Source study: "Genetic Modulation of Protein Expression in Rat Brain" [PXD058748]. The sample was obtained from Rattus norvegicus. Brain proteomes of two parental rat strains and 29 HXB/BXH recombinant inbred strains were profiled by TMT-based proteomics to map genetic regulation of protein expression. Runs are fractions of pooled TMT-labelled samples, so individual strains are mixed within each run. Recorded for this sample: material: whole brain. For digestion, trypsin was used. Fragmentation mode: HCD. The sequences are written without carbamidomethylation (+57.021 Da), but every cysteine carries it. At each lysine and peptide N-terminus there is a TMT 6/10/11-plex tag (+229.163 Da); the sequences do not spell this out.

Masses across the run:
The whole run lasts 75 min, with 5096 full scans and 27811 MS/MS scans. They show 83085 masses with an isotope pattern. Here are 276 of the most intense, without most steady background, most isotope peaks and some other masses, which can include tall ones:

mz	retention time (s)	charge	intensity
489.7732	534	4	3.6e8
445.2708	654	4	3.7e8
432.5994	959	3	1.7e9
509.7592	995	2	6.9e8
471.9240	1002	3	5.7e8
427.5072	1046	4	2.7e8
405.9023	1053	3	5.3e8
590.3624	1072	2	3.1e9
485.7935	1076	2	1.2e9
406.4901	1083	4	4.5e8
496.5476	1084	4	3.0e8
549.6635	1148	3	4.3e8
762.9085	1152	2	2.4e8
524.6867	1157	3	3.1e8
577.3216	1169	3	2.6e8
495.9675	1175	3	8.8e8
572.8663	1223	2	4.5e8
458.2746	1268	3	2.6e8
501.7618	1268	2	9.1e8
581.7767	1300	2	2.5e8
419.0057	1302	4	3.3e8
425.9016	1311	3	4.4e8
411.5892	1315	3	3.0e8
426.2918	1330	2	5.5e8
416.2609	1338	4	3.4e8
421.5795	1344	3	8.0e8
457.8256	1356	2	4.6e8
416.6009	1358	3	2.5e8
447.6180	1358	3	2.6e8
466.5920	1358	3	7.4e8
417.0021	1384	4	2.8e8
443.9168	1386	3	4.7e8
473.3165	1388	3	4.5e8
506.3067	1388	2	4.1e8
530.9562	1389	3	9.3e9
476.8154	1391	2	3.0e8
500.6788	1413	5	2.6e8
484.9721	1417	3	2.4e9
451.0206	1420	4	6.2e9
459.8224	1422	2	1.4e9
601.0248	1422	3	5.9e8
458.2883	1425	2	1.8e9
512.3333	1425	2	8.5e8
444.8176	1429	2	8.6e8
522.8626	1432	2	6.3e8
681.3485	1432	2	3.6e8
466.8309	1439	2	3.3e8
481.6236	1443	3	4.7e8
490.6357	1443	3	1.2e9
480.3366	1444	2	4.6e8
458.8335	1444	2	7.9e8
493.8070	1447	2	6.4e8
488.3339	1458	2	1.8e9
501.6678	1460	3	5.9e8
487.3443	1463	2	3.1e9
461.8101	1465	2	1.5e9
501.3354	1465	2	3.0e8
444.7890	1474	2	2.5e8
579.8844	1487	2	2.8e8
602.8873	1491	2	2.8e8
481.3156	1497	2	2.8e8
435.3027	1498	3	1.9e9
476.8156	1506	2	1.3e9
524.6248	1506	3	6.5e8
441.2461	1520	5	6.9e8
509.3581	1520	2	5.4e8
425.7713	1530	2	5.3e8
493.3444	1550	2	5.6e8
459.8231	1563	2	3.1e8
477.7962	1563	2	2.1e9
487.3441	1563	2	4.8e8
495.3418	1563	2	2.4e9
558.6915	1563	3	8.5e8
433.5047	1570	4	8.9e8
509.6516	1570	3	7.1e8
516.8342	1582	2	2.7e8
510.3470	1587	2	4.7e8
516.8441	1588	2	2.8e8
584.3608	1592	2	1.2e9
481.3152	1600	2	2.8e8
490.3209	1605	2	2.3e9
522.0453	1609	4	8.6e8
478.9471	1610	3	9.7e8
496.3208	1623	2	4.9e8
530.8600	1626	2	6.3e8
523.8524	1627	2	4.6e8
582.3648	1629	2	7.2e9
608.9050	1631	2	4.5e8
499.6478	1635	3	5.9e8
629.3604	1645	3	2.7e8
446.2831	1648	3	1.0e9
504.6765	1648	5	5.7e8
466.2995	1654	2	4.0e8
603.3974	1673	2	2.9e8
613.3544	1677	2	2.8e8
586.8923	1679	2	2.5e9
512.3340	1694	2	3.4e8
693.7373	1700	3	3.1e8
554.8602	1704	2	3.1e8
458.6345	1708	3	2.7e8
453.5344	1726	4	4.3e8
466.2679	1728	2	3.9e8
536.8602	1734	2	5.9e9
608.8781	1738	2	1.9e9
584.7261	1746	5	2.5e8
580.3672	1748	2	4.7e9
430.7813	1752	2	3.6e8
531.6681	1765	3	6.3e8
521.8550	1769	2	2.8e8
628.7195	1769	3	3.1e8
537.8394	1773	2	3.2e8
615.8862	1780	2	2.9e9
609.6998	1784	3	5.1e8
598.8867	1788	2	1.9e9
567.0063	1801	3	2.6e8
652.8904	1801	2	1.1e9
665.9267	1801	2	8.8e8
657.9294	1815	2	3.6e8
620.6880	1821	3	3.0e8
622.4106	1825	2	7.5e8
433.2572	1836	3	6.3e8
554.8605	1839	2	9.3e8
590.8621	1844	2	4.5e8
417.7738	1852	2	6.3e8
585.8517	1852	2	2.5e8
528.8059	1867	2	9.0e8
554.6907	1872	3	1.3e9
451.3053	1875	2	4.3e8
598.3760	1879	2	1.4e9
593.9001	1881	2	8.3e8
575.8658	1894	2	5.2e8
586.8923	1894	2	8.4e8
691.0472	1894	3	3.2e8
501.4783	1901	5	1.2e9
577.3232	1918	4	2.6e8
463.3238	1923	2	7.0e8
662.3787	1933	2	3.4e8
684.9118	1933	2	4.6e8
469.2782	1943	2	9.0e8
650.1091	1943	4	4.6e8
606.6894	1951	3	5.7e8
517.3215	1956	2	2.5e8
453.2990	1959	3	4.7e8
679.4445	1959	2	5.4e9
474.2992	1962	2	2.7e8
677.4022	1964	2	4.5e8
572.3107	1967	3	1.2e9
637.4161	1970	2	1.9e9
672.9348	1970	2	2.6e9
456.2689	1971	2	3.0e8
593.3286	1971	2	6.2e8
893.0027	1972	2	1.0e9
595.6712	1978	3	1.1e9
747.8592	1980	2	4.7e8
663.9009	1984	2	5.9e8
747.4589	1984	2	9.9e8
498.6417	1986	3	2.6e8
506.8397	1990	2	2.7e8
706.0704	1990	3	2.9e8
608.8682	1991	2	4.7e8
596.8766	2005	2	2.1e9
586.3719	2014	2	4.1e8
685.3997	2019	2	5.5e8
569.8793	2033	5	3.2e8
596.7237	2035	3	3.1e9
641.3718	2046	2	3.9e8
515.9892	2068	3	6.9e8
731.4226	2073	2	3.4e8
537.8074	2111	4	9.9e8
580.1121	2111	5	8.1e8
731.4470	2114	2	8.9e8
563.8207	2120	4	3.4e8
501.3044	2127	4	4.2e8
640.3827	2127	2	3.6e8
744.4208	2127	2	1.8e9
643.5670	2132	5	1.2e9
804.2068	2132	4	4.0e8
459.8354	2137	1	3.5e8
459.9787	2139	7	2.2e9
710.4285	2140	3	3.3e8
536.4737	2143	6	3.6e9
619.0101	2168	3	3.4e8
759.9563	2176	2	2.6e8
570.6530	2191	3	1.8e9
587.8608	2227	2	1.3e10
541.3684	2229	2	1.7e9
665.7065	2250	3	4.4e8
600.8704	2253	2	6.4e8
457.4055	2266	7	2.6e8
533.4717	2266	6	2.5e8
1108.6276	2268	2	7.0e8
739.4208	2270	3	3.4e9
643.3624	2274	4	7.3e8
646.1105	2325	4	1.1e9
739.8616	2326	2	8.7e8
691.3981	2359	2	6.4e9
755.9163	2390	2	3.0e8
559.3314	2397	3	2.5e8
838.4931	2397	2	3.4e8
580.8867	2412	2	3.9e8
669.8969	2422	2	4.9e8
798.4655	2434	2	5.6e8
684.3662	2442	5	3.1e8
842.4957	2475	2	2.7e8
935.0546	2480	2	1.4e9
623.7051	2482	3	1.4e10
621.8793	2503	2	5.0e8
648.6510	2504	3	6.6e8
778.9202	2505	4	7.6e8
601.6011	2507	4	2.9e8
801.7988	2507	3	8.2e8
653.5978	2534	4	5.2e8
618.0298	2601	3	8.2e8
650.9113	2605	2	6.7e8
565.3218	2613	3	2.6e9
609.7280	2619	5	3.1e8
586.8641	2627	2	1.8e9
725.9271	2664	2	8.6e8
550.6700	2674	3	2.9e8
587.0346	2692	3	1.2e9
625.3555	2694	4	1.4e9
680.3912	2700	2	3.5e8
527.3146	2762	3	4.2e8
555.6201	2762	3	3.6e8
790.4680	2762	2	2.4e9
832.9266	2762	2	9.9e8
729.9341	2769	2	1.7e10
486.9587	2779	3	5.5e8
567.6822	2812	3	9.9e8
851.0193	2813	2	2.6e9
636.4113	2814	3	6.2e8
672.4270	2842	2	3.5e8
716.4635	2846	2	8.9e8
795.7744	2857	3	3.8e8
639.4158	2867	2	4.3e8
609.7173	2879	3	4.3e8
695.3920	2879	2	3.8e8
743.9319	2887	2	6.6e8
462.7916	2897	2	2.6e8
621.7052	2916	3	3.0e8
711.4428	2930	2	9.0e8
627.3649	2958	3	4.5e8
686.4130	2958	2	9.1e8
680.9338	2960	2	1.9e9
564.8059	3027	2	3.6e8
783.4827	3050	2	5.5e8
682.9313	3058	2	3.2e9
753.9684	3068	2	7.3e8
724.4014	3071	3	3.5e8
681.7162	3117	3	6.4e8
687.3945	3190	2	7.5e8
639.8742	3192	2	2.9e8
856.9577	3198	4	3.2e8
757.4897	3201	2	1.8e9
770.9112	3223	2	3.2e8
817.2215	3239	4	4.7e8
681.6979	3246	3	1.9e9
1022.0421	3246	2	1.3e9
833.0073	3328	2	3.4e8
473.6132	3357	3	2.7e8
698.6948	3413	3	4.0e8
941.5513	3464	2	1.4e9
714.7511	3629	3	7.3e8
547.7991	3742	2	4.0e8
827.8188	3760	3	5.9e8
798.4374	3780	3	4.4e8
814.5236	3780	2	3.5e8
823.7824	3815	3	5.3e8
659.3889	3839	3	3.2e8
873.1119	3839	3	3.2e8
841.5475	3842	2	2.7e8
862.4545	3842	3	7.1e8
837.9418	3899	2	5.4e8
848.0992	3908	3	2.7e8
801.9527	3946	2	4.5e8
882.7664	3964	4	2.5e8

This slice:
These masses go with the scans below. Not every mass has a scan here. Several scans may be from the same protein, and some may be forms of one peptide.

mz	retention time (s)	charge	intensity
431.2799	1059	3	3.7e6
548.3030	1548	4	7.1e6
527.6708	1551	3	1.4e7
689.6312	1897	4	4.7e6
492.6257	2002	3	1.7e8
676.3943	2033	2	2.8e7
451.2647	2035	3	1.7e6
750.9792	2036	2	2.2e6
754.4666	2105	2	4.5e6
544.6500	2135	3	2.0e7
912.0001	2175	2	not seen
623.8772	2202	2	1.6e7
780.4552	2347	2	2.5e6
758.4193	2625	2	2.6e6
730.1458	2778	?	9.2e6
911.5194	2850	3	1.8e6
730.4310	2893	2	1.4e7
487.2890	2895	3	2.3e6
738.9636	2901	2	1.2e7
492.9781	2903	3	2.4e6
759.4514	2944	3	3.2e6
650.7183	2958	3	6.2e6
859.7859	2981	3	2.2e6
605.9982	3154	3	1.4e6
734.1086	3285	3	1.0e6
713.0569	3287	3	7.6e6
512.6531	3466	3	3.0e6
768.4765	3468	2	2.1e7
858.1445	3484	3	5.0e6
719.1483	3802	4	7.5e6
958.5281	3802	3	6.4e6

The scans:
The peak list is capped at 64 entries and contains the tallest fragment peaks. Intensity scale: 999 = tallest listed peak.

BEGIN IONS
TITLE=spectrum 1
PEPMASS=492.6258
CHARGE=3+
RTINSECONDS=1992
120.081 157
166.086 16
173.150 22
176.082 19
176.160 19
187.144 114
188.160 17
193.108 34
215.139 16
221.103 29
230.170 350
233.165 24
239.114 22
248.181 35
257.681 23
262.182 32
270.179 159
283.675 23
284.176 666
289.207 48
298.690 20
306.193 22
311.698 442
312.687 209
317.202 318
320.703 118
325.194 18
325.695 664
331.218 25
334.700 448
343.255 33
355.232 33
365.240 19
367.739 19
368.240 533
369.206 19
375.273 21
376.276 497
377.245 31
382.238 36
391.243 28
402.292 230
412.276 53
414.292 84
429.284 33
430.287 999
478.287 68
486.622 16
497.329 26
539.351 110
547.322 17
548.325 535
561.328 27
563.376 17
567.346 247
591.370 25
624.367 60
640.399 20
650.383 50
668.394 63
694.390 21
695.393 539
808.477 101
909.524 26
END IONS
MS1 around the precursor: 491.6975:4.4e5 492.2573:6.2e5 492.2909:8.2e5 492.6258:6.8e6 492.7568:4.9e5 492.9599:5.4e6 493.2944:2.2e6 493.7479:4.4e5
Hits: {"SIHTLFGDK": "75%", "SLHTLFGDK": "20%"}
Fragment assignments for the leading candidate: 430.287 is b_2, 284.176 is b_3 2+, 325.695 is b_4-H2O 2+, 695.393 is y_4, 548.325 is y_3, 376.276 is y_1, 334.700 is b_4 2+, 230.170 is cleaved tag, 317.202 is b_1, 567.346 is b_3, 402.292 is a_2, 120.081 is imm. F, 187.144 is internal TL-CO, 539.351 is a_3, 808.477 is y_5, 668.394 is b_4, 412.276 is b_2-H2O, 650.383 is b_4-H2O, 289.207 is a_1, 382.238 is b_5-H2O 2+, 221.103 is internal HT-H2O, 391.243 is b_5 2+, 909.524 is y_6, 239.114 is internal HT, 640.399 is a_4, 215.139 is internal TL, 486.622 is prec-H2O 3+

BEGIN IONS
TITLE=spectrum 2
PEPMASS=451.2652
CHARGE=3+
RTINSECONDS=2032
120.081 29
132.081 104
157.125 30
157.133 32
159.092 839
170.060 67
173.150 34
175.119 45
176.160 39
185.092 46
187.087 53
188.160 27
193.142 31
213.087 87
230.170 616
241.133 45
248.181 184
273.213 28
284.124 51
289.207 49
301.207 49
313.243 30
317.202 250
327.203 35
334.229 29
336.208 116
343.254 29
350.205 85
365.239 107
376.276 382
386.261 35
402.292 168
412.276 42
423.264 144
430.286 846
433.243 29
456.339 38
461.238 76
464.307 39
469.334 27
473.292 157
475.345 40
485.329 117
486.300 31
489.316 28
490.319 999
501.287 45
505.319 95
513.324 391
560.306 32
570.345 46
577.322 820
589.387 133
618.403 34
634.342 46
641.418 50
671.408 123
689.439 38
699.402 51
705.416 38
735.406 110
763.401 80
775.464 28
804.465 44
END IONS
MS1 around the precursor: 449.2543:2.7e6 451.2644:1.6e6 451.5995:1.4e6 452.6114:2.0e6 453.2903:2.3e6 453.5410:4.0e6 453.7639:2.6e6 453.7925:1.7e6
Hits: {"SLM[Oxidation]WVNK": "99%"}
Fragment assignments: 490.319 is y_2, 430.286 is b_2, 159.092 is imm. W, 577.322 is b_3, 230.170 is cleaved tag, 513.324 is b_3-CH4SO, 376.276 is y_1, 317.202 is b_1, 402.292 is a_2, 473.292 is y_2-NH3, 589.387 is y_3, 735.406 is a_4, 763.401 is b_4, 699.402 is b_4-CH4SO, 289.207 is a_1, 412.276 is b_2-H2O, 775.464 is y_4

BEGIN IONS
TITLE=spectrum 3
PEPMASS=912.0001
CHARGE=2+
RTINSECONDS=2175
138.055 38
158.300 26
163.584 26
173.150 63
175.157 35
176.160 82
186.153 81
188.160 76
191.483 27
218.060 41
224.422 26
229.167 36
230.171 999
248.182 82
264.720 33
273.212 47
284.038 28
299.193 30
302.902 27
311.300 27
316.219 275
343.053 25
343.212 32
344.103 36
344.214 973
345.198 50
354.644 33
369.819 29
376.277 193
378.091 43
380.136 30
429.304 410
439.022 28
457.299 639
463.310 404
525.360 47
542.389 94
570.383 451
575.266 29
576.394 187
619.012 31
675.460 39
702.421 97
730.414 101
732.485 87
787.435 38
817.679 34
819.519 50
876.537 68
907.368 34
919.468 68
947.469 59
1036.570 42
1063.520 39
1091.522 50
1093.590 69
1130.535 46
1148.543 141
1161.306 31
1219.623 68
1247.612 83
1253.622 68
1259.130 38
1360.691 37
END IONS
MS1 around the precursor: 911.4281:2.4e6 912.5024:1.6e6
Hits: {"NLLCGCGSGVISK": "99%"}
Fragment assignments: 230.171 is cleaved tag, 344.214 is b_1, 457.299 is b_2, 570.383 is b_3, 429.304 is a_2, 463.310 is y_2, 316.219 is a_1, 376.277 is y_1, 576.394 is y_3, 1148.543 is b_9, 730.414 is b_4, 702.421 is a_4, 542.389 is a_3, 732.485 is y_5, 1247.612 is b_10, 1093.590 is y_9, 1253.622 is y_10, 876.537 is y_7, 919.468 is a_6, 1219.623 is a_10, 947.469 is b_6, 1091.522 is b_8, 819.519 is y_6, 1130.535 is b_9-H2O, 378.091 is internal CGC, 1036.570 is y_8, 218.060 is internal CG, 1063.520 is a_8, 675.460 is y_4, 787.435 is b_5, 1360.691 is b_11

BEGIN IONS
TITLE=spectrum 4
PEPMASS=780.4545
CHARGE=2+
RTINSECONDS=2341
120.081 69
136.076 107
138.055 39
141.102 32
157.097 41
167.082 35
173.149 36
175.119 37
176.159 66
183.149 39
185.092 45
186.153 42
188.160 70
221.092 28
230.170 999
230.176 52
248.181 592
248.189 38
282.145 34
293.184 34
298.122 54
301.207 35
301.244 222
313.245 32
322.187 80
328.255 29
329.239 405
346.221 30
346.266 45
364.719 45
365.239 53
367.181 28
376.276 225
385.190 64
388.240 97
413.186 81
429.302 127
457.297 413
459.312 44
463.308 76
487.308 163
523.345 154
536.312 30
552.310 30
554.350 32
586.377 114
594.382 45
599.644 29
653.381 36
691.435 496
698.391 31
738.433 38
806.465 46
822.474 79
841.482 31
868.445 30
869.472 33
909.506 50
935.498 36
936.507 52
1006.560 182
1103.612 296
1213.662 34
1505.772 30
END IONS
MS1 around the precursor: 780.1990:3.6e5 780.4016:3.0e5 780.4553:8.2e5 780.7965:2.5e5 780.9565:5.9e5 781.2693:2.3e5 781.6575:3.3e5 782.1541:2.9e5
Hits: {"VQPPSMPAFK": "99%"}
Fragment assignments: 230.170 is cleaved tag, 691.435 is y_4, 457.297 is b_2, 329.239 is b_1, 1103.612 is y_8, 376.276 is y_1, 301.244 is a_1, 1006.560 is y_7, 523.345 is y_2, 429.302 is a_2, 413.186 is internal PPSM, 822.474 is y_5, 120.081 is imm. F, 909.506 is y_6, 594.382 is y_3, 185.092 is internal PS, 157.097 is internal PS-CO, 738.433 is b_5, 167.082 is internal PS-H2O, 282.145 is internal PPS, 1213.662 is y_9-H2O, 869.472 is b_6, 554.350 is b_3, 841.482 is a_6, 552.310 is y_8 2+

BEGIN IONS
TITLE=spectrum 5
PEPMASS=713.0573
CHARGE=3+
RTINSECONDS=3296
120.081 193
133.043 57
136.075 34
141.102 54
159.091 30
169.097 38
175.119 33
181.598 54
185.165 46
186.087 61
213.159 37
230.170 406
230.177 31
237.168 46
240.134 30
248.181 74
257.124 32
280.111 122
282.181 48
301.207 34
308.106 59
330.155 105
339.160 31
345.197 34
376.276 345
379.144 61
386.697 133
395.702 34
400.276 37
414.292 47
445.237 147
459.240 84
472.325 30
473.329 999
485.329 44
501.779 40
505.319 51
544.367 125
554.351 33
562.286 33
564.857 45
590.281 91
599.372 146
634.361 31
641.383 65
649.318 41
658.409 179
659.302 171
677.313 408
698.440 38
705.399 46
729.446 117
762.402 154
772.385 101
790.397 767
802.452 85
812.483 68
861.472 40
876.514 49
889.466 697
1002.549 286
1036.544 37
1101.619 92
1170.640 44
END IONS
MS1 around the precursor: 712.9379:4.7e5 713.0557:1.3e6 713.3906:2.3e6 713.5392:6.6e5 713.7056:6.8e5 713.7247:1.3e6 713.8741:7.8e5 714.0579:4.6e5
Hits: {"DNMSIVLVCFANAPK": "99%"}
Fragment assignments: 473.329 is y_2, 790.397 is b_5, 889.466 is b_6, 677.313 is b_4, 230.170 is cleaved tag, 376.276 is y_1, 1002.549 is b_7, 120.081 is imm. F, 658.409 is y_4, 659.302 is b_4-H2O, 762.402 is a_5, 544.367 is y_3, 280.111 is internal CF-CO, 729.446 is y_5, 772.385 is b_5-H2O, 1101.619 is b_8, 590.281 is b_3, 459.240 is b_2, 641.383 is y_4-NH3, 186.087 is internal AN, 379.144 is internal CFA, 308.106 is internal CF, 133.043 is imm. C(cam), 141.102 is internal AP-CO, 876.514 is y_6, 185.165 is internal IV-CO, 237.168 is y_2 2+, 649.318 is a_4, 861.472 is a_6, 169.097 is internal AP, 213.159 is internal IV, 1036.544 is y_7, 345.197 is b_1, 562.286 is a_3, 257.124 is internal ANA

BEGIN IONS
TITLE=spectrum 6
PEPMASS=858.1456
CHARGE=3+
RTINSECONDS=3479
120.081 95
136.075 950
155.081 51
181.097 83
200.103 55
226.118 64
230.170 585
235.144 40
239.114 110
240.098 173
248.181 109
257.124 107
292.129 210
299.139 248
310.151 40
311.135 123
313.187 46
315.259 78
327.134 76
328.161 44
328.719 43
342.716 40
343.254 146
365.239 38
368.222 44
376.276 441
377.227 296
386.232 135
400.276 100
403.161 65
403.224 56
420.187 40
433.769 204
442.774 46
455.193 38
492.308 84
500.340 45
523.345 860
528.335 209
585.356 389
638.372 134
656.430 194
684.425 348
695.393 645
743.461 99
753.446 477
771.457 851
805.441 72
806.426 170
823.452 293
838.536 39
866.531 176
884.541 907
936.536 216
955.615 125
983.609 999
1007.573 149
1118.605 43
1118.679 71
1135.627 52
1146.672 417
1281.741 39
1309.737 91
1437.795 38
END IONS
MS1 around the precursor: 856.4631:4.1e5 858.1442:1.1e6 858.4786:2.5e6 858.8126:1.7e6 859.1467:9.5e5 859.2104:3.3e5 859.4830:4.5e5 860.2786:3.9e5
Hits: {"LGQGVSLVYYQQALQGDFK": "99%"}
Fragment assignments: 983.609 is b_8, 136.075 is imm. Y, 884.541 is b_7, 523.345 is y_2, 771.457 is b_6, 695.393 is y_4, 230.170 is cleaved tag, 753.446 is b_6-H2O, 376.276 is y_1, 1146.672 is b_9, 585.356 is b_4, 684.425 is b_5, 823.452 is y_5, 299.139 is internal YY-CO, 936.536 is y_6, 292.129 is internal YQ, 528.335 is b_3, 656.430 is a_5, 866.531 is b_7-H2O, 806.426 is y_5-NH3, 1007.573 is y_7, 343.254 is b_1, 638.372 is y_3, 955.615 is a_8, 257.124 is internal QQ, 400.276 is b_2, 743.461 is a_6, 120.081 is imm. F, 1309.737 is b_10, 315.259 is a_1, 327.134 is internal YY, 805.441 is y_5-H2O, 1118.679 is a_9, 403.224 is y_5-H2O 2+, 200.103 is internal QA, 1135.627 is y_8, 313.187 is internal QAL, 500.340 is a_3, 328.161 is internal QQA, 1118.605 is y_8-NH3, 420.187 is internal YQQ, 1281.741 is a_10, 455.193 is internal YYQ, 1437.795 is b_11

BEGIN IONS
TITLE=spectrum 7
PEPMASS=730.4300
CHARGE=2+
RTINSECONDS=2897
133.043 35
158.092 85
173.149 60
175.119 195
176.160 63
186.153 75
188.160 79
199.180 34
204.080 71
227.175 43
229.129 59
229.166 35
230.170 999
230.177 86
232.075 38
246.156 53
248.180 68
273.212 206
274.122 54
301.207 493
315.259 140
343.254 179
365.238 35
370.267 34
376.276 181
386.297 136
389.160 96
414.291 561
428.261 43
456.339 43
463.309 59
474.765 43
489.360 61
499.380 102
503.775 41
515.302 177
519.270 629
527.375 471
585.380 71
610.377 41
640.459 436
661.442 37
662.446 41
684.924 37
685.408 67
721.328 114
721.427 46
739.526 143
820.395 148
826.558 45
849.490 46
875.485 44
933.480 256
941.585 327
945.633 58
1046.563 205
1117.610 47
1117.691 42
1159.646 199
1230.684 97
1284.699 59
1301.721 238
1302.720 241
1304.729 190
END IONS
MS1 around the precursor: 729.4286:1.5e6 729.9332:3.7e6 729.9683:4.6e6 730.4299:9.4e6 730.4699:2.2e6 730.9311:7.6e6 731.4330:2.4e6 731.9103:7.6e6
Hits: {"ALILVSDLCAR": "99%"}
Fragment assignments: 230.170 is cleaved tag, 519.270 is y_4, 414.291 is b_2, 301.207 is b_1, 527.375 is b_3, 640.459 is b_4, 941.585 is b_7, 933.480 is y_8, 273.212 is a_1, 1046.563 is y_9, 1159.646 is y_10, 175.119 is y_1, 820.395 is y_7, 739.526 is b_5, 386.297 is a_2, 721.328 is y_6, 499.380 is a_3, 389.160 is y_3-NH3, 158.092 is y_1-NH3, 204.080 is internal CA-CO, 229.129 is y_2-NH3, 274.122 is internal LC, 246.156 is y_2, 721.427 is prec-H2O 2+, 826.558 is b_6, 227.175 is internal LI, 232.075 is internal CA, 133.043 is imm. C(cam), 199.180 is internal LI-CO

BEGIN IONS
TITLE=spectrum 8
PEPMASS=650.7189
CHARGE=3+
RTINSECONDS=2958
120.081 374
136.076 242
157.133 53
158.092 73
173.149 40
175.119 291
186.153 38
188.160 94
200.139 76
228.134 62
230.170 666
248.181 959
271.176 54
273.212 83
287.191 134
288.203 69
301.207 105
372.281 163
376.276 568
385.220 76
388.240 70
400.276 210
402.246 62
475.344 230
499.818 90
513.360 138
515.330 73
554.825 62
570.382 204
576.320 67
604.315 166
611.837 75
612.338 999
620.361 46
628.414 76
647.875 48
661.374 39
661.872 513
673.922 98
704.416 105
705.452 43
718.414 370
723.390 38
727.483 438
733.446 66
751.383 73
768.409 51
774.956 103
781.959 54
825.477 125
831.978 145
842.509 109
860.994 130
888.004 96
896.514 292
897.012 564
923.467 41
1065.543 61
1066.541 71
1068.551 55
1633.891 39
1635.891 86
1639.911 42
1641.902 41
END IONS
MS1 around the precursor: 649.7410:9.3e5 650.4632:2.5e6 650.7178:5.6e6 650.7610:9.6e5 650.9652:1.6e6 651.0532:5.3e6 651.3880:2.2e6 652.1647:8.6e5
Hits: {"ASSEFKDVLLNLR": "99%"}
Fragment assignments: 612.338 is b_7 2+, 230.170 is cleaved tag, 661.872 is b_8 2+, 727.483 is y_6, 120.081 is imm. F, 718.414 is b_9 2+, 175.119 is y_1, 604.315 is b_4, 831.978 is b_11 2+, 825.477 is y_12 2+, 842.509 is y_7, 301.207 is b_1, 774.956 is b_10 2+, 673.922 is y_9 2+, 273.212 is a_1, 385.220 is y_3-NH3, 200.139 is internal LN-CO, 628.414 is y_5, 515.330 is y_4, 158.092 is y_1-NH3, 751.383 is b_5, 388.240 is b_2, 288.203 is y_2, 576.320 is a_4, 402.246 is y_3, 228.134 is internal LN, 554.825 is b_6 2+, 781.959 is y_11 2+, 271.176 is y_2-NH3, 620.361 is internal FKD, 723.390 is a_5

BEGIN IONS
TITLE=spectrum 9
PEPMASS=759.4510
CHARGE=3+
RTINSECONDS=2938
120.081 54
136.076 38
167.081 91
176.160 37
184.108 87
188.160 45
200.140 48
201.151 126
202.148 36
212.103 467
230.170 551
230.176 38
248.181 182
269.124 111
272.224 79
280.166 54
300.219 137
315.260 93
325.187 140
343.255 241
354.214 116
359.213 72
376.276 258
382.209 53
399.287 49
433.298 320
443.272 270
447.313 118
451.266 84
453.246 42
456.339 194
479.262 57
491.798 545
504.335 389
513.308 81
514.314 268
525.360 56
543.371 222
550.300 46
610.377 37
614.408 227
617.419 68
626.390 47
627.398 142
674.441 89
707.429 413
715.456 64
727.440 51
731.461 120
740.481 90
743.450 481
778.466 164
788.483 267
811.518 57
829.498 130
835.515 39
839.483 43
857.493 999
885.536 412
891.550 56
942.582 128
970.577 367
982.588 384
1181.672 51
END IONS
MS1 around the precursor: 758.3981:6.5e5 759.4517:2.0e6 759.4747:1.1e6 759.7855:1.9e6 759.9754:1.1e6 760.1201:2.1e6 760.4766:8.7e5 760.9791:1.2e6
Hits: {"ILSAENIPNLPPGGGLAGK": "99%"}
Fragment assignments: 857.493 is b_6, 230.170 is cleaved tag, 491.798 is y_9 2+, 743.450 is b_5, 212.103 is internal PN, 885.536 is y_8, 504.335 is y_3, 982.588 is y_9, 970.577 is b_7, 433.298 is y_2, 443.272 is y_8 2+, 788.483 is y_7, 376.276 is y_1, 343.255 is b_1, 614.408 is b_4, 543.371 is b_3, 456.339 is b_2, 325.187 is internal NIP, 829.498 is a_6, 942.582 is a_7, 731.461 is y_6, 269.124 is internal PGGG, 315.260 is a_1, 674.441 is y_5, 184.108 is internal PN-CO, 617.419 is y_4, 715.456 is a_5, 479.262 is internal PPGGGL, 525.360 is b_3-H2O, 382.209 is internal PGGGL, 1181.672 is b_9, 839.483 is b_6-H2O, 453.246 is internal PGGGLA

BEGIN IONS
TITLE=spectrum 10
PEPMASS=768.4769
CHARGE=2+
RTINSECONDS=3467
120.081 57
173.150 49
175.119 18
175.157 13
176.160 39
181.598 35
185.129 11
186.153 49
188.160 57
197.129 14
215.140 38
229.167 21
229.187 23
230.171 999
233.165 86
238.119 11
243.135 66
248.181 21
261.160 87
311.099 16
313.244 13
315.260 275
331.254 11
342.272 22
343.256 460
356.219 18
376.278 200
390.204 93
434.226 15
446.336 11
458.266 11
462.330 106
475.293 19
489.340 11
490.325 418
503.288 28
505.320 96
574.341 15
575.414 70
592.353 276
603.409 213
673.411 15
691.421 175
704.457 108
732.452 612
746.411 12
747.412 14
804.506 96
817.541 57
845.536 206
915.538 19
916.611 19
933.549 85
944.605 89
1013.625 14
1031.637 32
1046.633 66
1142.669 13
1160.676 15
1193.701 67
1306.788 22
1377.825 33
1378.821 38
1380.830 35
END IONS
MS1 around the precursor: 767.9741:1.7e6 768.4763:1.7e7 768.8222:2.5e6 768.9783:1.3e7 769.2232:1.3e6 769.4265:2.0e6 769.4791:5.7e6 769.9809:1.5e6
Hits: {"LFLEIVSEK": "99%"}
Fragment assignments: 230.171 is cleaved tag, 732.452 is b_4, 343.256 is b_1, 490.325 is b_2, 592.353 is y_3, 315.260 is a_1, 603.409 is b_3, 845.536 is b_5, 376.278 is y_1, 691.421 is y_4, 704.457 is a_4, 462.330 is a_2, 804.506 is y_5, 505.320 is y_2, 390.204 is internal FLE, 944.605 is b_6, 261.160 is internal FL, 233.165 is internal FL-CO, 933.549 is y_6, 575.414 is a_3, 1193.701 is y_8, 243.135 is internal LE, 1046.633 is y_7, 817.541 is a_5, 120.081 is imm. F, 215.140 is internal LE-CO, 1031.637 is b_7, 503.288 is internal FLEI, 915.538 is y_6-H2O, 916.611 is a_6, 356.219 is internal LEI, 673.411 is y_4-H2O, 1160.676 is b_8, 574.341 is y_3-H2O, 1013.625 is b_7-H2O, 1142.669 is b_8-H2O

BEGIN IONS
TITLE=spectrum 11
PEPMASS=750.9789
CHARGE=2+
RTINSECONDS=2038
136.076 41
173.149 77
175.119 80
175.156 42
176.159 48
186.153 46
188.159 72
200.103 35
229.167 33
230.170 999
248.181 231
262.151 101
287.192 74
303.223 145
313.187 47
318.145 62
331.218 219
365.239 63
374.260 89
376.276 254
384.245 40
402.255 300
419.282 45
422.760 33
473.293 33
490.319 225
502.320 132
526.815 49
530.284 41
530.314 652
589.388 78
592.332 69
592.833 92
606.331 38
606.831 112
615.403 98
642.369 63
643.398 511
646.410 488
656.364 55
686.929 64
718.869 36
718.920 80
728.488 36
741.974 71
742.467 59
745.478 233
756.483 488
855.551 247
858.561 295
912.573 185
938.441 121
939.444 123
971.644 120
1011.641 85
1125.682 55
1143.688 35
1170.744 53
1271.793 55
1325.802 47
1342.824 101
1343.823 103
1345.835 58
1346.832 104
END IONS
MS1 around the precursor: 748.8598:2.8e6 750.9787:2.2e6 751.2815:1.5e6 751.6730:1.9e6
Hits: {"TAQILVGVNK": "99%"}
Fragment assignments: 230.170 is cleaved tag, 530.314 is b_3, 643.398 is b_4, 756.483 is b_5, 646.410 is y_4, 402.255 is b_2, 858.561 is y_6, 376.276 is y_1, 855.551 is b_6, 745.478 is y_5, 490.319 is y_2, 331.218 is b_1, 912.573 is b_7, 303.223 is a_1, 502.320 is a_3, 971.644 is y_7, 615.403 is a_4, 374.260 is a_2, 1011.641 is b_8, 589.388 is y_3, 741.974 is prec-H2O 2+, 742.467 is prec-NH3 2+, 1125.682 is b_9, 1170.744 is y_9, 313.187 is internal AQI, 384.245 is b_2-H2O, 728.488 is a_5, 200.103 is internal AQ, 473.293 is y_2-NH3

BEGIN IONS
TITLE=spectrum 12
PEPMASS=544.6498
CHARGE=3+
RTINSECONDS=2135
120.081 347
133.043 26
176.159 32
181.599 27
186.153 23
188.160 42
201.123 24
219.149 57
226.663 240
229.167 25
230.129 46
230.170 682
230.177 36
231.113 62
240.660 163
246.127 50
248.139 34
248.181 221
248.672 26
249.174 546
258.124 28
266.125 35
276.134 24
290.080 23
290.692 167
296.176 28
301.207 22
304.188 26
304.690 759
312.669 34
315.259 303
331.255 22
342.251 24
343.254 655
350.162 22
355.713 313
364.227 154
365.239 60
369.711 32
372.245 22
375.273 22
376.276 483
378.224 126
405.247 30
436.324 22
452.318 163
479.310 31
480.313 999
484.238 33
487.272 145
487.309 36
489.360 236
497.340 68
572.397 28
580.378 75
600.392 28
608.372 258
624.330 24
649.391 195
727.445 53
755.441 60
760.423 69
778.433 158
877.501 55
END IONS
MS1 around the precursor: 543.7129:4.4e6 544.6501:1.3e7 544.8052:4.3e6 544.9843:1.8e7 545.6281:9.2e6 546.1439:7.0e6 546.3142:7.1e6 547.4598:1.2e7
Hits: {"IHQFVECLK": "99%"}
Fragment assignments: 480.313 is b_2, 304.690 is b_3 2+, 230.170 is cleaved tag, 343.254 is b_1, 376.276 is y_1, 120.081 is imm. F, 315.259 is a_1, 608.372 is b_3, 489.360 is y_2, 649.391 is y_3, 240.660 is b_2 2+, 452.318 is a_2, 778.433 is y_4, 378.224 is b_4 2+, 580.378 is a_3, 760.423 is y_4-H2O, 755.441 is b_4, 877.501 is y_5, 727.445 is a_4, 266.125 is internal HQ, 248.139 is internal QF-CO, 369.711 is b_4-NH3 2+, 296.176 is b_3-NH3 2+, 133.043 is imm. C(cam), 276.134 is internal QF, 290.080 is internal EC

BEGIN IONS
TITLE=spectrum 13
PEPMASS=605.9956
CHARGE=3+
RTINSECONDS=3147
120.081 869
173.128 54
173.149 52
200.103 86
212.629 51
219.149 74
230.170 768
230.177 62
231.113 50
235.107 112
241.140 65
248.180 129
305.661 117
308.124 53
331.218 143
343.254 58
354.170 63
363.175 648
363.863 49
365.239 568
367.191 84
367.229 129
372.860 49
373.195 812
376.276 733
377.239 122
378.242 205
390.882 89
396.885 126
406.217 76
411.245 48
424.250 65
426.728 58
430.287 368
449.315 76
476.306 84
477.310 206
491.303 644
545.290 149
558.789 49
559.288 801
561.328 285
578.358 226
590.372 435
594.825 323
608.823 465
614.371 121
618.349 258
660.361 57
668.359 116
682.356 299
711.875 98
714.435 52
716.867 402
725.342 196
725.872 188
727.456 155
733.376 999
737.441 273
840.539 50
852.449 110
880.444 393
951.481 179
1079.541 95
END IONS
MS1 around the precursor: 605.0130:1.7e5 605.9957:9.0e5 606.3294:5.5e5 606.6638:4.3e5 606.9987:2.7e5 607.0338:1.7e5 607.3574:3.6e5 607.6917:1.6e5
Hits: {"TVMGDFAQFVDK": "99%"}
Fragment assignments: 733.376 is b_5, 120.081 is imm. F, 230.170 is cleaved tag, 376.276 is y_1, 491.303 is y_2, 590.372 is y_3, 880.444 is b_6, 430.287 is b_2, 561.328 is b_3, 737.441 is y_4, 618.349 is b_4, 951.481 is b_7, 331.218 is b_1, 852.449 is a_6, 1079.541 is b_8, 424.250 is y_5-H2O 2+

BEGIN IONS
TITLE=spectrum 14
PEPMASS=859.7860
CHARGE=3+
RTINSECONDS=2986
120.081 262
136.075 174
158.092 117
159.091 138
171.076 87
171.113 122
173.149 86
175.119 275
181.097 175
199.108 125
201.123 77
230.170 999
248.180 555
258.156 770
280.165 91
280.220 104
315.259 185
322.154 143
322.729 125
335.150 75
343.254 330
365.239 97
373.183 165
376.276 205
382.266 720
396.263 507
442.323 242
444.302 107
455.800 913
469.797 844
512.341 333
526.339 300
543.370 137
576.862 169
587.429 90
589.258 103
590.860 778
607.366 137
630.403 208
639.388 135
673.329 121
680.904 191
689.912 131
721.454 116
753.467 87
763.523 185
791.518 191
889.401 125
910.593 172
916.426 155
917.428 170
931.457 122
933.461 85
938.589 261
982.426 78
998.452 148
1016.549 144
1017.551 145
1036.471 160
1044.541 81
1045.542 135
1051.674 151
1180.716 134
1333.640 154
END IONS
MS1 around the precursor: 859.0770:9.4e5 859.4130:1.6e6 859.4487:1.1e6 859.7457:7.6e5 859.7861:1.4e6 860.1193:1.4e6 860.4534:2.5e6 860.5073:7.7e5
Hits: {"KGFFIEPTVFSNVTDDM[Oxidation]R": "99%"}
Fragment assignments: 230.170 is cleaved tag, 469.797 is b_4 2+, 590.860 is b_6 2+, 258.156 is y_2-CH4SO, 396.263 is b_3 2+, 526.339 is b_5 2+, 175.119 is y_1, 120.081 is imm. F, 938.589 is b_4, 791.518 is b_3, 680.904 is b_8-H2O 2+, 763.523 is a_3, 910.593 is a_4, 373.183 is y_3-CH4SO, 1036.471 is y_9-CH4SO, 1333.640 is y_12-CH4SO, 1051.674 is b_5, 322.154 is y_2, 639.388 is b_7 2+, 1180.716 is b_6, 689.912 is b_8 2+, 322.729 is b_2 2+, 889.401 is y_8-CH4SO, 158.092 is y_1-NH3, 589.258 is y_5-CH4SO, 587.429 is b_1

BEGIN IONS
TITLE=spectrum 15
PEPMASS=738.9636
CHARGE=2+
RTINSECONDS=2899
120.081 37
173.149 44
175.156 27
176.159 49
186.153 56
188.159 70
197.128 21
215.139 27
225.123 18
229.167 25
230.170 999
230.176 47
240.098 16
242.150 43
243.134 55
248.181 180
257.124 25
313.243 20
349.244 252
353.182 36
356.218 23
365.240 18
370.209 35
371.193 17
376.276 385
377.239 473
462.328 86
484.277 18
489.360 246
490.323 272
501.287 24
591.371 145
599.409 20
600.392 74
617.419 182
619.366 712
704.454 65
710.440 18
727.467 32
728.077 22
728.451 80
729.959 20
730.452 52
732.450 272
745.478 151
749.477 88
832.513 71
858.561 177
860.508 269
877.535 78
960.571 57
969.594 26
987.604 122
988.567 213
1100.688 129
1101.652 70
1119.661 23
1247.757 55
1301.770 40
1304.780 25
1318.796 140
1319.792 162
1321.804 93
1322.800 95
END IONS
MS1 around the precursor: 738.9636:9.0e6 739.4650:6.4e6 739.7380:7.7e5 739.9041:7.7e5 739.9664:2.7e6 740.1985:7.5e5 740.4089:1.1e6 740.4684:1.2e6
Hits: {"FLELQQLK": "99%"}
Fragment assignments: 230.170 is cleaved tag, 619.366 is b_3, 377.239 is b_1, 376.276 is y_1, 490.323 is b_2, 732.450 is b_4, 860.508 is b_5, 349.244 is a_1, 489.360 is y_2, 988.567 is b_6, 617.419 is y_3, 858.561 is y_5, 745.478 is y_4, 591.371 is a_3, 1100.688 is y_7, 987.604 is y_6, 462.328 is a_2, 728.451 is y_4-NH3, 600.392 is y_3-NH3, 832.513 is a_5, 1101.652 is b_7, 704.454 is a_4, 960.571 is a_6, 243.134 is internal LE, 730.452 is prec-NH3 2+, 242.150 is internal LQ, 120.081 is imm. F, 353.182 is internal ELQ-H2O, 370.209 is internal LQQ, 727.467 is y_4-H2O, 215.139 is internal LE-CO, 969.594 is y_6-H2O, 257.124 is internal QQ, 356.218 is internal LEL, 729.959 is prec-H2O 2+, 599.409 is y_3-H2O, 225.123 is internal LE-H2O, 484.277 is internal LELQ, 371.193 is internal ELQ

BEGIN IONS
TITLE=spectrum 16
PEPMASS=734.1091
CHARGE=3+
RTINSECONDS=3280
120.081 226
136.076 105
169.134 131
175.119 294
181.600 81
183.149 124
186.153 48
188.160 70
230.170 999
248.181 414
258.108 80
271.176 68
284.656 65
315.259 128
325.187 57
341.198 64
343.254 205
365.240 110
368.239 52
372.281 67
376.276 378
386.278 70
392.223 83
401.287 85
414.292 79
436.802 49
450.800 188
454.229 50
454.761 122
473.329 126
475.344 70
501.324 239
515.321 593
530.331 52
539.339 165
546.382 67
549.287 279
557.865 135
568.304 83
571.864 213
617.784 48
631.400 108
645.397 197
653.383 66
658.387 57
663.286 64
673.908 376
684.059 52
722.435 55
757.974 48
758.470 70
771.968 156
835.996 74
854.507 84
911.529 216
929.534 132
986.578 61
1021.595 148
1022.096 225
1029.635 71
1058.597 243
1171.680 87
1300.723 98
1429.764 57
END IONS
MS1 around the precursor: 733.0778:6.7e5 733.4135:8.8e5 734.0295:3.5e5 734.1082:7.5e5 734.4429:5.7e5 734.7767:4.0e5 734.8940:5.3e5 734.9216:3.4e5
Hits: {"IAKEEIFGPVQEILR": "99%"}
Fragment assignments: 230.170 is cleaved tag, 515.321 is b_5 2+, 673.908 is b_8 2+, 175.119 is y_1, 1058.597 is y_9, 120.081 is imm. F, 911.529 is y_8, 571.864 is b_6 2+, 343.254 is b_1, 645.397 is b_7 2+, 450.800 is b_4 2+, 771.968 is b_10 2+, 929.534 is y_14 2+, 315.259 is a_1, 1300.723 is y_11, 1171.680 is y_10, 401.287 is y_3, 854.507 is y_7, 258.108 is internal QE, 414.292 is b_2, 835.996 is b_11 2+, 1029.635 is b_5, 386.278 is b_3 2+, 271.176 is y_2-NH3, 325.187 is internal PVQ, 1429.764 is y_12, 658.387 is y_5, 722.435 is b_9 2+, 530.331 is y_4, 454.229 is internal PVQE

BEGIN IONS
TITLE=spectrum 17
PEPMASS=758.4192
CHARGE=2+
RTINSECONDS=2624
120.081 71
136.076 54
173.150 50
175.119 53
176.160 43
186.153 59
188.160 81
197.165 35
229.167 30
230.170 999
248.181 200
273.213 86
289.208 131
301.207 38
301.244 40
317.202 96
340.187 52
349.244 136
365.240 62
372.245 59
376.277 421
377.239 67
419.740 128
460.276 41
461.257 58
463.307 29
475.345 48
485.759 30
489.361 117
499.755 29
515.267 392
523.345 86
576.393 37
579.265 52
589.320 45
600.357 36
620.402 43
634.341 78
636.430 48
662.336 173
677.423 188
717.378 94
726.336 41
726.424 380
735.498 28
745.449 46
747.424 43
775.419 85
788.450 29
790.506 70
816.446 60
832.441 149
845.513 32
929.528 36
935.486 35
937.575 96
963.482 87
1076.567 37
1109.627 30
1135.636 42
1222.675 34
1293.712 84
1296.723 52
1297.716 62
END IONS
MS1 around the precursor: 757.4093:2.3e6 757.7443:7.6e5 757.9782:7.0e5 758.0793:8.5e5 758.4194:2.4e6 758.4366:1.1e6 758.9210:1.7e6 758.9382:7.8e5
Hits: {"SM[Oxidation]DFIGMIK": "99%"}
Fragment assignments: 230.170 is cleaved tag, 376.277 is y_1, 515.267 is b_3-CH4SO, 726.424 is prec-CH4SO 2+, 677.423 is y_4, 662.336 is b_4-CH4SO, 832.441 is b_6-CH4SO, 289.208 is a_1, 489.361 is y_2, 317.202 is b_1, 937.575 is y_6, 963.482 is b_7-CH4SO, 775.419 is b_5-CH4SO, 120.081 is imm. F, 790.506 is y_5, 579.265 is b_3, 620.402 is y_3, 1135.636 is y_8-CH4SO, 726.336 is b_4, 1076.567 is b_8-CH4SO

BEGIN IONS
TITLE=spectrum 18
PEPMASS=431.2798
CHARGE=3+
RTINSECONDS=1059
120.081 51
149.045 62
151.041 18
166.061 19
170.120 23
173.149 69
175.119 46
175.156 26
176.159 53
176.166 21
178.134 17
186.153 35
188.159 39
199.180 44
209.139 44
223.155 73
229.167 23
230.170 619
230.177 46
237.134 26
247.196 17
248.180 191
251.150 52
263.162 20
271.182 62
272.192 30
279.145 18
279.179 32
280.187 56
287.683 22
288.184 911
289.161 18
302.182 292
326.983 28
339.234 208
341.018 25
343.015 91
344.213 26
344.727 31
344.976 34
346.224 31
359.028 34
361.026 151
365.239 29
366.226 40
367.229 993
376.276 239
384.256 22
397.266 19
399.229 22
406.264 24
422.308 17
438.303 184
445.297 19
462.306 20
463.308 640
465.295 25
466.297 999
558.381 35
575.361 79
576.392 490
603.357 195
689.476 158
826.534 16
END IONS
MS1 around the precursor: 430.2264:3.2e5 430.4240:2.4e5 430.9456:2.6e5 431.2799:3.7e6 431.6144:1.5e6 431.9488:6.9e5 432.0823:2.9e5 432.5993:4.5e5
Hits: {"HVHLLSK": "99%"}
Fragment assignments: 466.297 is b_2, 367.229 is b_1, 463.308 is y_2, 230.170 is cleaved tag, 576.392 is y_3, 302.182 is b_3 2+, 376.276 is y_1, 339.234 is a_1, 603.357 is b_3, 438.303 is a_2, 689.476 is y_4, 575.361 is a_3, 223.155 is y_2-H2O 2+, 280.187 is y_3-NH3 2+, 251.150 is internal HL, 209.139 is internal VH-CO, 558.381 is y_3-H2O, 237.134 is internal VH, 406.264 is b_5-H2O 2+, 445.297 is y_2-H2O, 826.534 is y_5

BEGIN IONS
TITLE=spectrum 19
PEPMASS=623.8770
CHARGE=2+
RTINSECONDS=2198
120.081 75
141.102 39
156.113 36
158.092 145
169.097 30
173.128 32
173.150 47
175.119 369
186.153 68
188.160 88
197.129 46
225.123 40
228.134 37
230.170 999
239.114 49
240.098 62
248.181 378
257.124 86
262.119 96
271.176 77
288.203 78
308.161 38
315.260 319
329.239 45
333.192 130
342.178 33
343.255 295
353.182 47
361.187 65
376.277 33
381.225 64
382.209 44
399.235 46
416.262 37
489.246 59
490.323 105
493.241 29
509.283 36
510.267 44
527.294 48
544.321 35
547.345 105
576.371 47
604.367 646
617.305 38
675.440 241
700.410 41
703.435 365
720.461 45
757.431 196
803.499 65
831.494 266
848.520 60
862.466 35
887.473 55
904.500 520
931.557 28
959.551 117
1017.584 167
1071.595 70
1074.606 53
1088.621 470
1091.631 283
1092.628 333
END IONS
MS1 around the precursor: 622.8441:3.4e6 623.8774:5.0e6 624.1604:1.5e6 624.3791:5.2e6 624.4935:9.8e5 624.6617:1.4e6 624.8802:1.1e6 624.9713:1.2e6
Hits: {"IFGGVQQLR": "99%"}
Fragment assignments: 230.170 is cleaved tag, 604.367 is b_4, 904.500 is y_8, 175.119 is y_1, 703.435 is b_5, 315.260 is a_1, 343.255 is b_1, 831.494 is b_6, 675.440 is a_5, 757.431 is y_7, 158.092 is y_1-NH3, 959.551 is b_7, 490.323 is b_2, 547.345 is b_3, 262.119 is internal FGG, 257.124 is internal QQ, 288.203 is y_2, 271.176 is y_2-NH3, 120.081 is imm. F, 361.187 is internal FGGV, 803.499 is a_6, 887.473 is y_8-NH3, 527.294 is y_4-NH3, 576.371 is a_4, 399.235 is y_3-NH3, 700.410 is y_6, 228.134 is internal VQ, 416.262 is y_3, 544.321 is y_4, 342.178 is internal GGVQ, 931.557 is a_7

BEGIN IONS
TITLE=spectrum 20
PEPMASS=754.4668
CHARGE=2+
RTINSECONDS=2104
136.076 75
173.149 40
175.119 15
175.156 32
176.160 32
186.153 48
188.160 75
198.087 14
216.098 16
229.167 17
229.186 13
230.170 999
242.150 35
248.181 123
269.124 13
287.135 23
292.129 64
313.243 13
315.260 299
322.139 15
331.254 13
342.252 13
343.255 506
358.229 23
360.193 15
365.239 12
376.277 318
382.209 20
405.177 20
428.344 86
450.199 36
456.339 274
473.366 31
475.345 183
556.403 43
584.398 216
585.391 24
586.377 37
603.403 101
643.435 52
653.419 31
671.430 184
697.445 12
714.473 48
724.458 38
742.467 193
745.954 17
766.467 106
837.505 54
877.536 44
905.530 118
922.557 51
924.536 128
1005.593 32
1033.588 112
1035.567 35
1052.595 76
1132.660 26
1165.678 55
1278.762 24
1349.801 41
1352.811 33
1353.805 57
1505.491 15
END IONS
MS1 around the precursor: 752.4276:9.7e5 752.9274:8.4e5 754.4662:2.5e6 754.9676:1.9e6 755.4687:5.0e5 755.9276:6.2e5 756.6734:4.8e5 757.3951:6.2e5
Hits: {"LIQSAYQVK": "99%"}
Fragment assignments: 230.170 is cleaved tag, 343.255 is b_1, 376.277 is y_1, 315.260 is a_1, 456.339 is b_2, 584.398 is b_3, 742.467 is b_5, 671.430 is b_4, 475.345 is y_2, 924.536 is y_6, 905.530 is b_6, 1033.588 is b_7, 766.467 is y_4, 603.403 is y_3, 428.344 is a_2, 1052.595 is y_7, 136.076 is imm. Y, 292.129 is internal YQ, 1165.678 is y_8, 837.505 is y_5, 643.435 is a_4, 714.473 is a_5, 877.536 is a_6, 556.403 is a_3, 724.458 is b_5-H2O, 586.377 is y_3-NH3, 450.199 is internal QSAY, 242.150 is internal IQ, 1035.567 is y_7-NH3, 1005.593 is a_7, 653.419 is b_4-H2O, 1132.660 is b_8, 585.391 is y_3-H2O, 287.135 is internal QSA, 745.954 is prec-NH3 2+, 216.098 is internal QS, 322.139 is internal SAY, 198.087 is internal QS-H2O, 269.124 is internal QSA-H2O

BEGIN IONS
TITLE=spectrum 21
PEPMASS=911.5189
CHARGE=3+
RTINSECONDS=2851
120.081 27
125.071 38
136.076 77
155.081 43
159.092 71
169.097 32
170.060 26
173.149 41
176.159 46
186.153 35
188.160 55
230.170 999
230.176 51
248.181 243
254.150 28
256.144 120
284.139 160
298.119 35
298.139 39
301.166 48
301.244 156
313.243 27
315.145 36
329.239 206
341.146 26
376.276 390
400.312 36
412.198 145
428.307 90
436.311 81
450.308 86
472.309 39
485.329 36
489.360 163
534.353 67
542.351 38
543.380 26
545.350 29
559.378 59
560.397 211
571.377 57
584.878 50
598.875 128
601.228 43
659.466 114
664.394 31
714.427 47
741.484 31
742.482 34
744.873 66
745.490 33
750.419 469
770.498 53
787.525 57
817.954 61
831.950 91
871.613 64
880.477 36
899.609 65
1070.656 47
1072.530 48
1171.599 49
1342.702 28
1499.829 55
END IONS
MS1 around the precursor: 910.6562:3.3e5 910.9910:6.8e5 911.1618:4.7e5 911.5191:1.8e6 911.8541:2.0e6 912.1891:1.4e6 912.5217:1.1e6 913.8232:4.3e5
Hits: {"VVGGKPAEMGDYPWQVAIK": "99%"}
Fragment assignments: 230.170 is cleaved tag, 750.419 is b_11 2+, 376.276 is y_1, 560.397 is y_3, 329.239 is b_1, 489.360 is y_2, 284.139 is internal PW, 301.244 is a_1, 412.198 is internal PWQ, 598.875 is b_8 2+, 256.144 is internal PW-CO, 659.466 is y_4, 831.950 is b_12 2+, 428.307 is b_2, 450.308 is b_5 2+, 136.076 is imm. Y, 159.092 is imm. W, 534.353 is b_7 2+, 899.609 is b_5, 871.613 is a_5, 571.377 is internal VGGK, 787.525 is y_5, 1499.829 is b_11, 770.498 is y_5-NH3, 1070.656 is y_7, 601.228 is internal PAEMGD, 298.139 is internal PAE, 472.309 is internal GGK, 542.351 is b_4, 400.312 is a_2, 880.477 is b_13 2+, 315.145 is internal WQ, 485.329 is b_3, 169.097 is internal PA, 664.394 is b_9 2+

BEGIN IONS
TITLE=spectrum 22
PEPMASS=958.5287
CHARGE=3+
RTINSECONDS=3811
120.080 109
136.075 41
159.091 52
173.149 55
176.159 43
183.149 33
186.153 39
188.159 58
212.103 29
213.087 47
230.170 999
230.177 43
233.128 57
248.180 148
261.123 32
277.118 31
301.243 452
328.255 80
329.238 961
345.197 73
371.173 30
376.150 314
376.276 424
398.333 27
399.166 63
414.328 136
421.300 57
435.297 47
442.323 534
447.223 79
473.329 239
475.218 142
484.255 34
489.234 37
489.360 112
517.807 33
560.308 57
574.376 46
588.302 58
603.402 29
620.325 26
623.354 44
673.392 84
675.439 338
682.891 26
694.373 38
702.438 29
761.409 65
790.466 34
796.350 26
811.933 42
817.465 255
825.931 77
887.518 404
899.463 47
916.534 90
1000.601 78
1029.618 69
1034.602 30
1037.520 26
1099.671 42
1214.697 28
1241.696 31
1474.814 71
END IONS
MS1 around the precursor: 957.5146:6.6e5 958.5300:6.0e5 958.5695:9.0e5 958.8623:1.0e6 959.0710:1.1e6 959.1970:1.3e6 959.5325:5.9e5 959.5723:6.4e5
Hits: {"DFQGKPNFEEFFEILTPK": "99%"}
Fragment assignments: 230.170 is cleaved tag, 376.276 is y_1, 473.329 is y_2, 120.080 is imm. F, 825.931 is b_10 2+, 345.197 is b_1, 761.409 is b_9 2+, 899.463 is b_11 2+, 574.376 is y_3, 623.354 is b_7 2+, 517.807 is b_5 2+, 1034.602 is b_5, 620.325 is b_3, 1037.520 is b_13 2+

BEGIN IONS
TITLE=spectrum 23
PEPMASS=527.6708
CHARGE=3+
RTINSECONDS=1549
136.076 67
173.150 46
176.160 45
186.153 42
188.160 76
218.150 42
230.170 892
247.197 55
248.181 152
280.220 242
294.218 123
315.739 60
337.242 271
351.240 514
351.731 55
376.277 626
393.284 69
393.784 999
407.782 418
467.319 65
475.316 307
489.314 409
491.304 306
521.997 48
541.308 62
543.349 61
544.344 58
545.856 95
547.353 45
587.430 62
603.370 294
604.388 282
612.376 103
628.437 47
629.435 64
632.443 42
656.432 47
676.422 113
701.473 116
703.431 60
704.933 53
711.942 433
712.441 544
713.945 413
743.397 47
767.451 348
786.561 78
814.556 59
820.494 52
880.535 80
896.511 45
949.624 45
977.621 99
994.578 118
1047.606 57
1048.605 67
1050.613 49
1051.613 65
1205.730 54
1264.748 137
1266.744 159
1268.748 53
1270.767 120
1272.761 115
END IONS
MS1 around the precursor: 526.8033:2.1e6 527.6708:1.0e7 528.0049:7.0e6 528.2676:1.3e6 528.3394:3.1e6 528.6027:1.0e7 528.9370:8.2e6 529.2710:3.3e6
Hits: {"KNIYIDK": "99%"}
Fragment assignments: 230.170 is cleaved tag, 376.277 is y_1, 351.240 is b_2 2+, 407.782 is b_3 2+, 489.314 is b_4 2+, 767.451 is y_4, 491.304 is y_2, 603.370 is b_6 2+, 604.388 is y_3, 294.218 is b_1 2+, 994.578 is y_6, 701.473 is b_2, 977.621 is b_4, 545.856 is b_5 2+, 880.535 is y_5, 786.561 is a_3, 136.076 is imm. Y, 587.430 is b_1, 814.556 is b_3, 1205.730 is b_6, 521.997 is prec-NH3 3+, 949.624 is a_4

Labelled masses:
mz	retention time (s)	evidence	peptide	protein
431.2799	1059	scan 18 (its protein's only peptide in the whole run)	HVHLLSK	Plcd1 (rests on one peptide)
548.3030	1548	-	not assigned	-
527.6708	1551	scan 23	KNIYIDK	Suclg1
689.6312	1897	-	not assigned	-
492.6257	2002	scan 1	SIHTLFGDK (I or L uncertain)	Alb
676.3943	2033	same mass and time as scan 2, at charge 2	SLM[Oxidation]WVNK	Cnrip1
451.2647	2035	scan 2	SLM[Oxidation]WVNK	Cnrip1
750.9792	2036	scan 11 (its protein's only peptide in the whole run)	TAQILVGVNK	Bche (rests on one peptide)
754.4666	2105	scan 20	LIQSAYQVK	Evi5
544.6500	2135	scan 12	IHQFVECLK	Abhd6
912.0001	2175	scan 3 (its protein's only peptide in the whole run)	NLLCGCGSGVISK	Slc25a19 (rests on one peptide)
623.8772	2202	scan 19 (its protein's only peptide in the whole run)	IFGGVQQLR	Cacna2d2 (rests on one peptide)
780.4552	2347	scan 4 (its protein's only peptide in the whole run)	VQPPSMPAFK	Agrn (rests on one peptide)
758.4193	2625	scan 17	SM[Oxidation]DFIGMIK	Vps35l
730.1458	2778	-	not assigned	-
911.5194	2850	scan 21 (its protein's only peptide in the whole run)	VVGGKPAEMGDYPWQVAIK	Cfi (rests on one peptide)
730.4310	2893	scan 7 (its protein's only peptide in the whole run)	ALILVSDLCAR	Syt3 (rests on one peptide)
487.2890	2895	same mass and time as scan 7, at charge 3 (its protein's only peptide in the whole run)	ALILVSDLCAR	Syt3 (rests on one peptide)
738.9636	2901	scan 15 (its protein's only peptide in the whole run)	FLELQQLK	Dlgap3 (rests on one peptide)
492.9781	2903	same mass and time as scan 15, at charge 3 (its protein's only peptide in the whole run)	FLELQQLK	Dlgap3 (rests on one peptide)
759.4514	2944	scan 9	ILSAENIPNLPPGGGLAGK	Ppm1b
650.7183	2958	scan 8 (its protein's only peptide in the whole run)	ASSEFKDVLLNLR	Wfs1 (rests on one peptide)
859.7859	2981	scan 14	KGFFIEPTVFSNVTDDM[Oxidation]R	Aldh1a2
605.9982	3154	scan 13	TVMGDFAQFVDK	Alb
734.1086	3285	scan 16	IAKEEIFGPVQEILR	Aldh1a2
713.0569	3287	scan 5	DNMSIVLVCFANAPK	Ppm1b
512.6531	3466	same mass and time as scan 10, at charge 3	LFLEIVSEK	Abhd6
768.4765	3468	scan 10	LFLEIVSEK	Abhd6
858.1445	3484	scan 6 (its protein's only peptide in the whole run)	LGQGVSLVYYQQALQGDFK	Jam2 (rests on one peptide)
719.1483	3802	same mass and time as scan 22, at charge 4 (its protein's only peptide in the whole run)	DFQGKPNFEEFFEILTPK	Guanylate cyclase soluble subunit alpha-1 (Q8CJD2) (rests on one peptide)
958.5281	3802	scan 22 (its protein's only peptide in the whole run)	DFQGKPNFEEFFEILTPK	Guanylate cyclase soluble subunit alpha-1 (Q8CJD2) (rests on one peptide)

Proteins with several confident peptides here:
- Scans 1 and 13: 2 peptides of Albumin (Alb, P02770). These scans cover residues 89-97 and 570-581 of its 608 residues.
- Scans 5 and 9: 2 peptides of Protein phosphatase 1B (Ppm1b, P35815). These scans cover residues 286-300 and 341-359 of its 390 residues.
- Scans 10 and 12: 2 peptides of Monoacylglycerol lipase ABHD6 (Abhd6, Q5XI64). These scans cover residues 128-136 and 246-254 of its 337 residues.
- Scans 14 and 16: 2 peptides of Retinal dehydrogenase 2 (Aldh1a2, Q63639). These scans cover residues 395-427 of its 518 residues.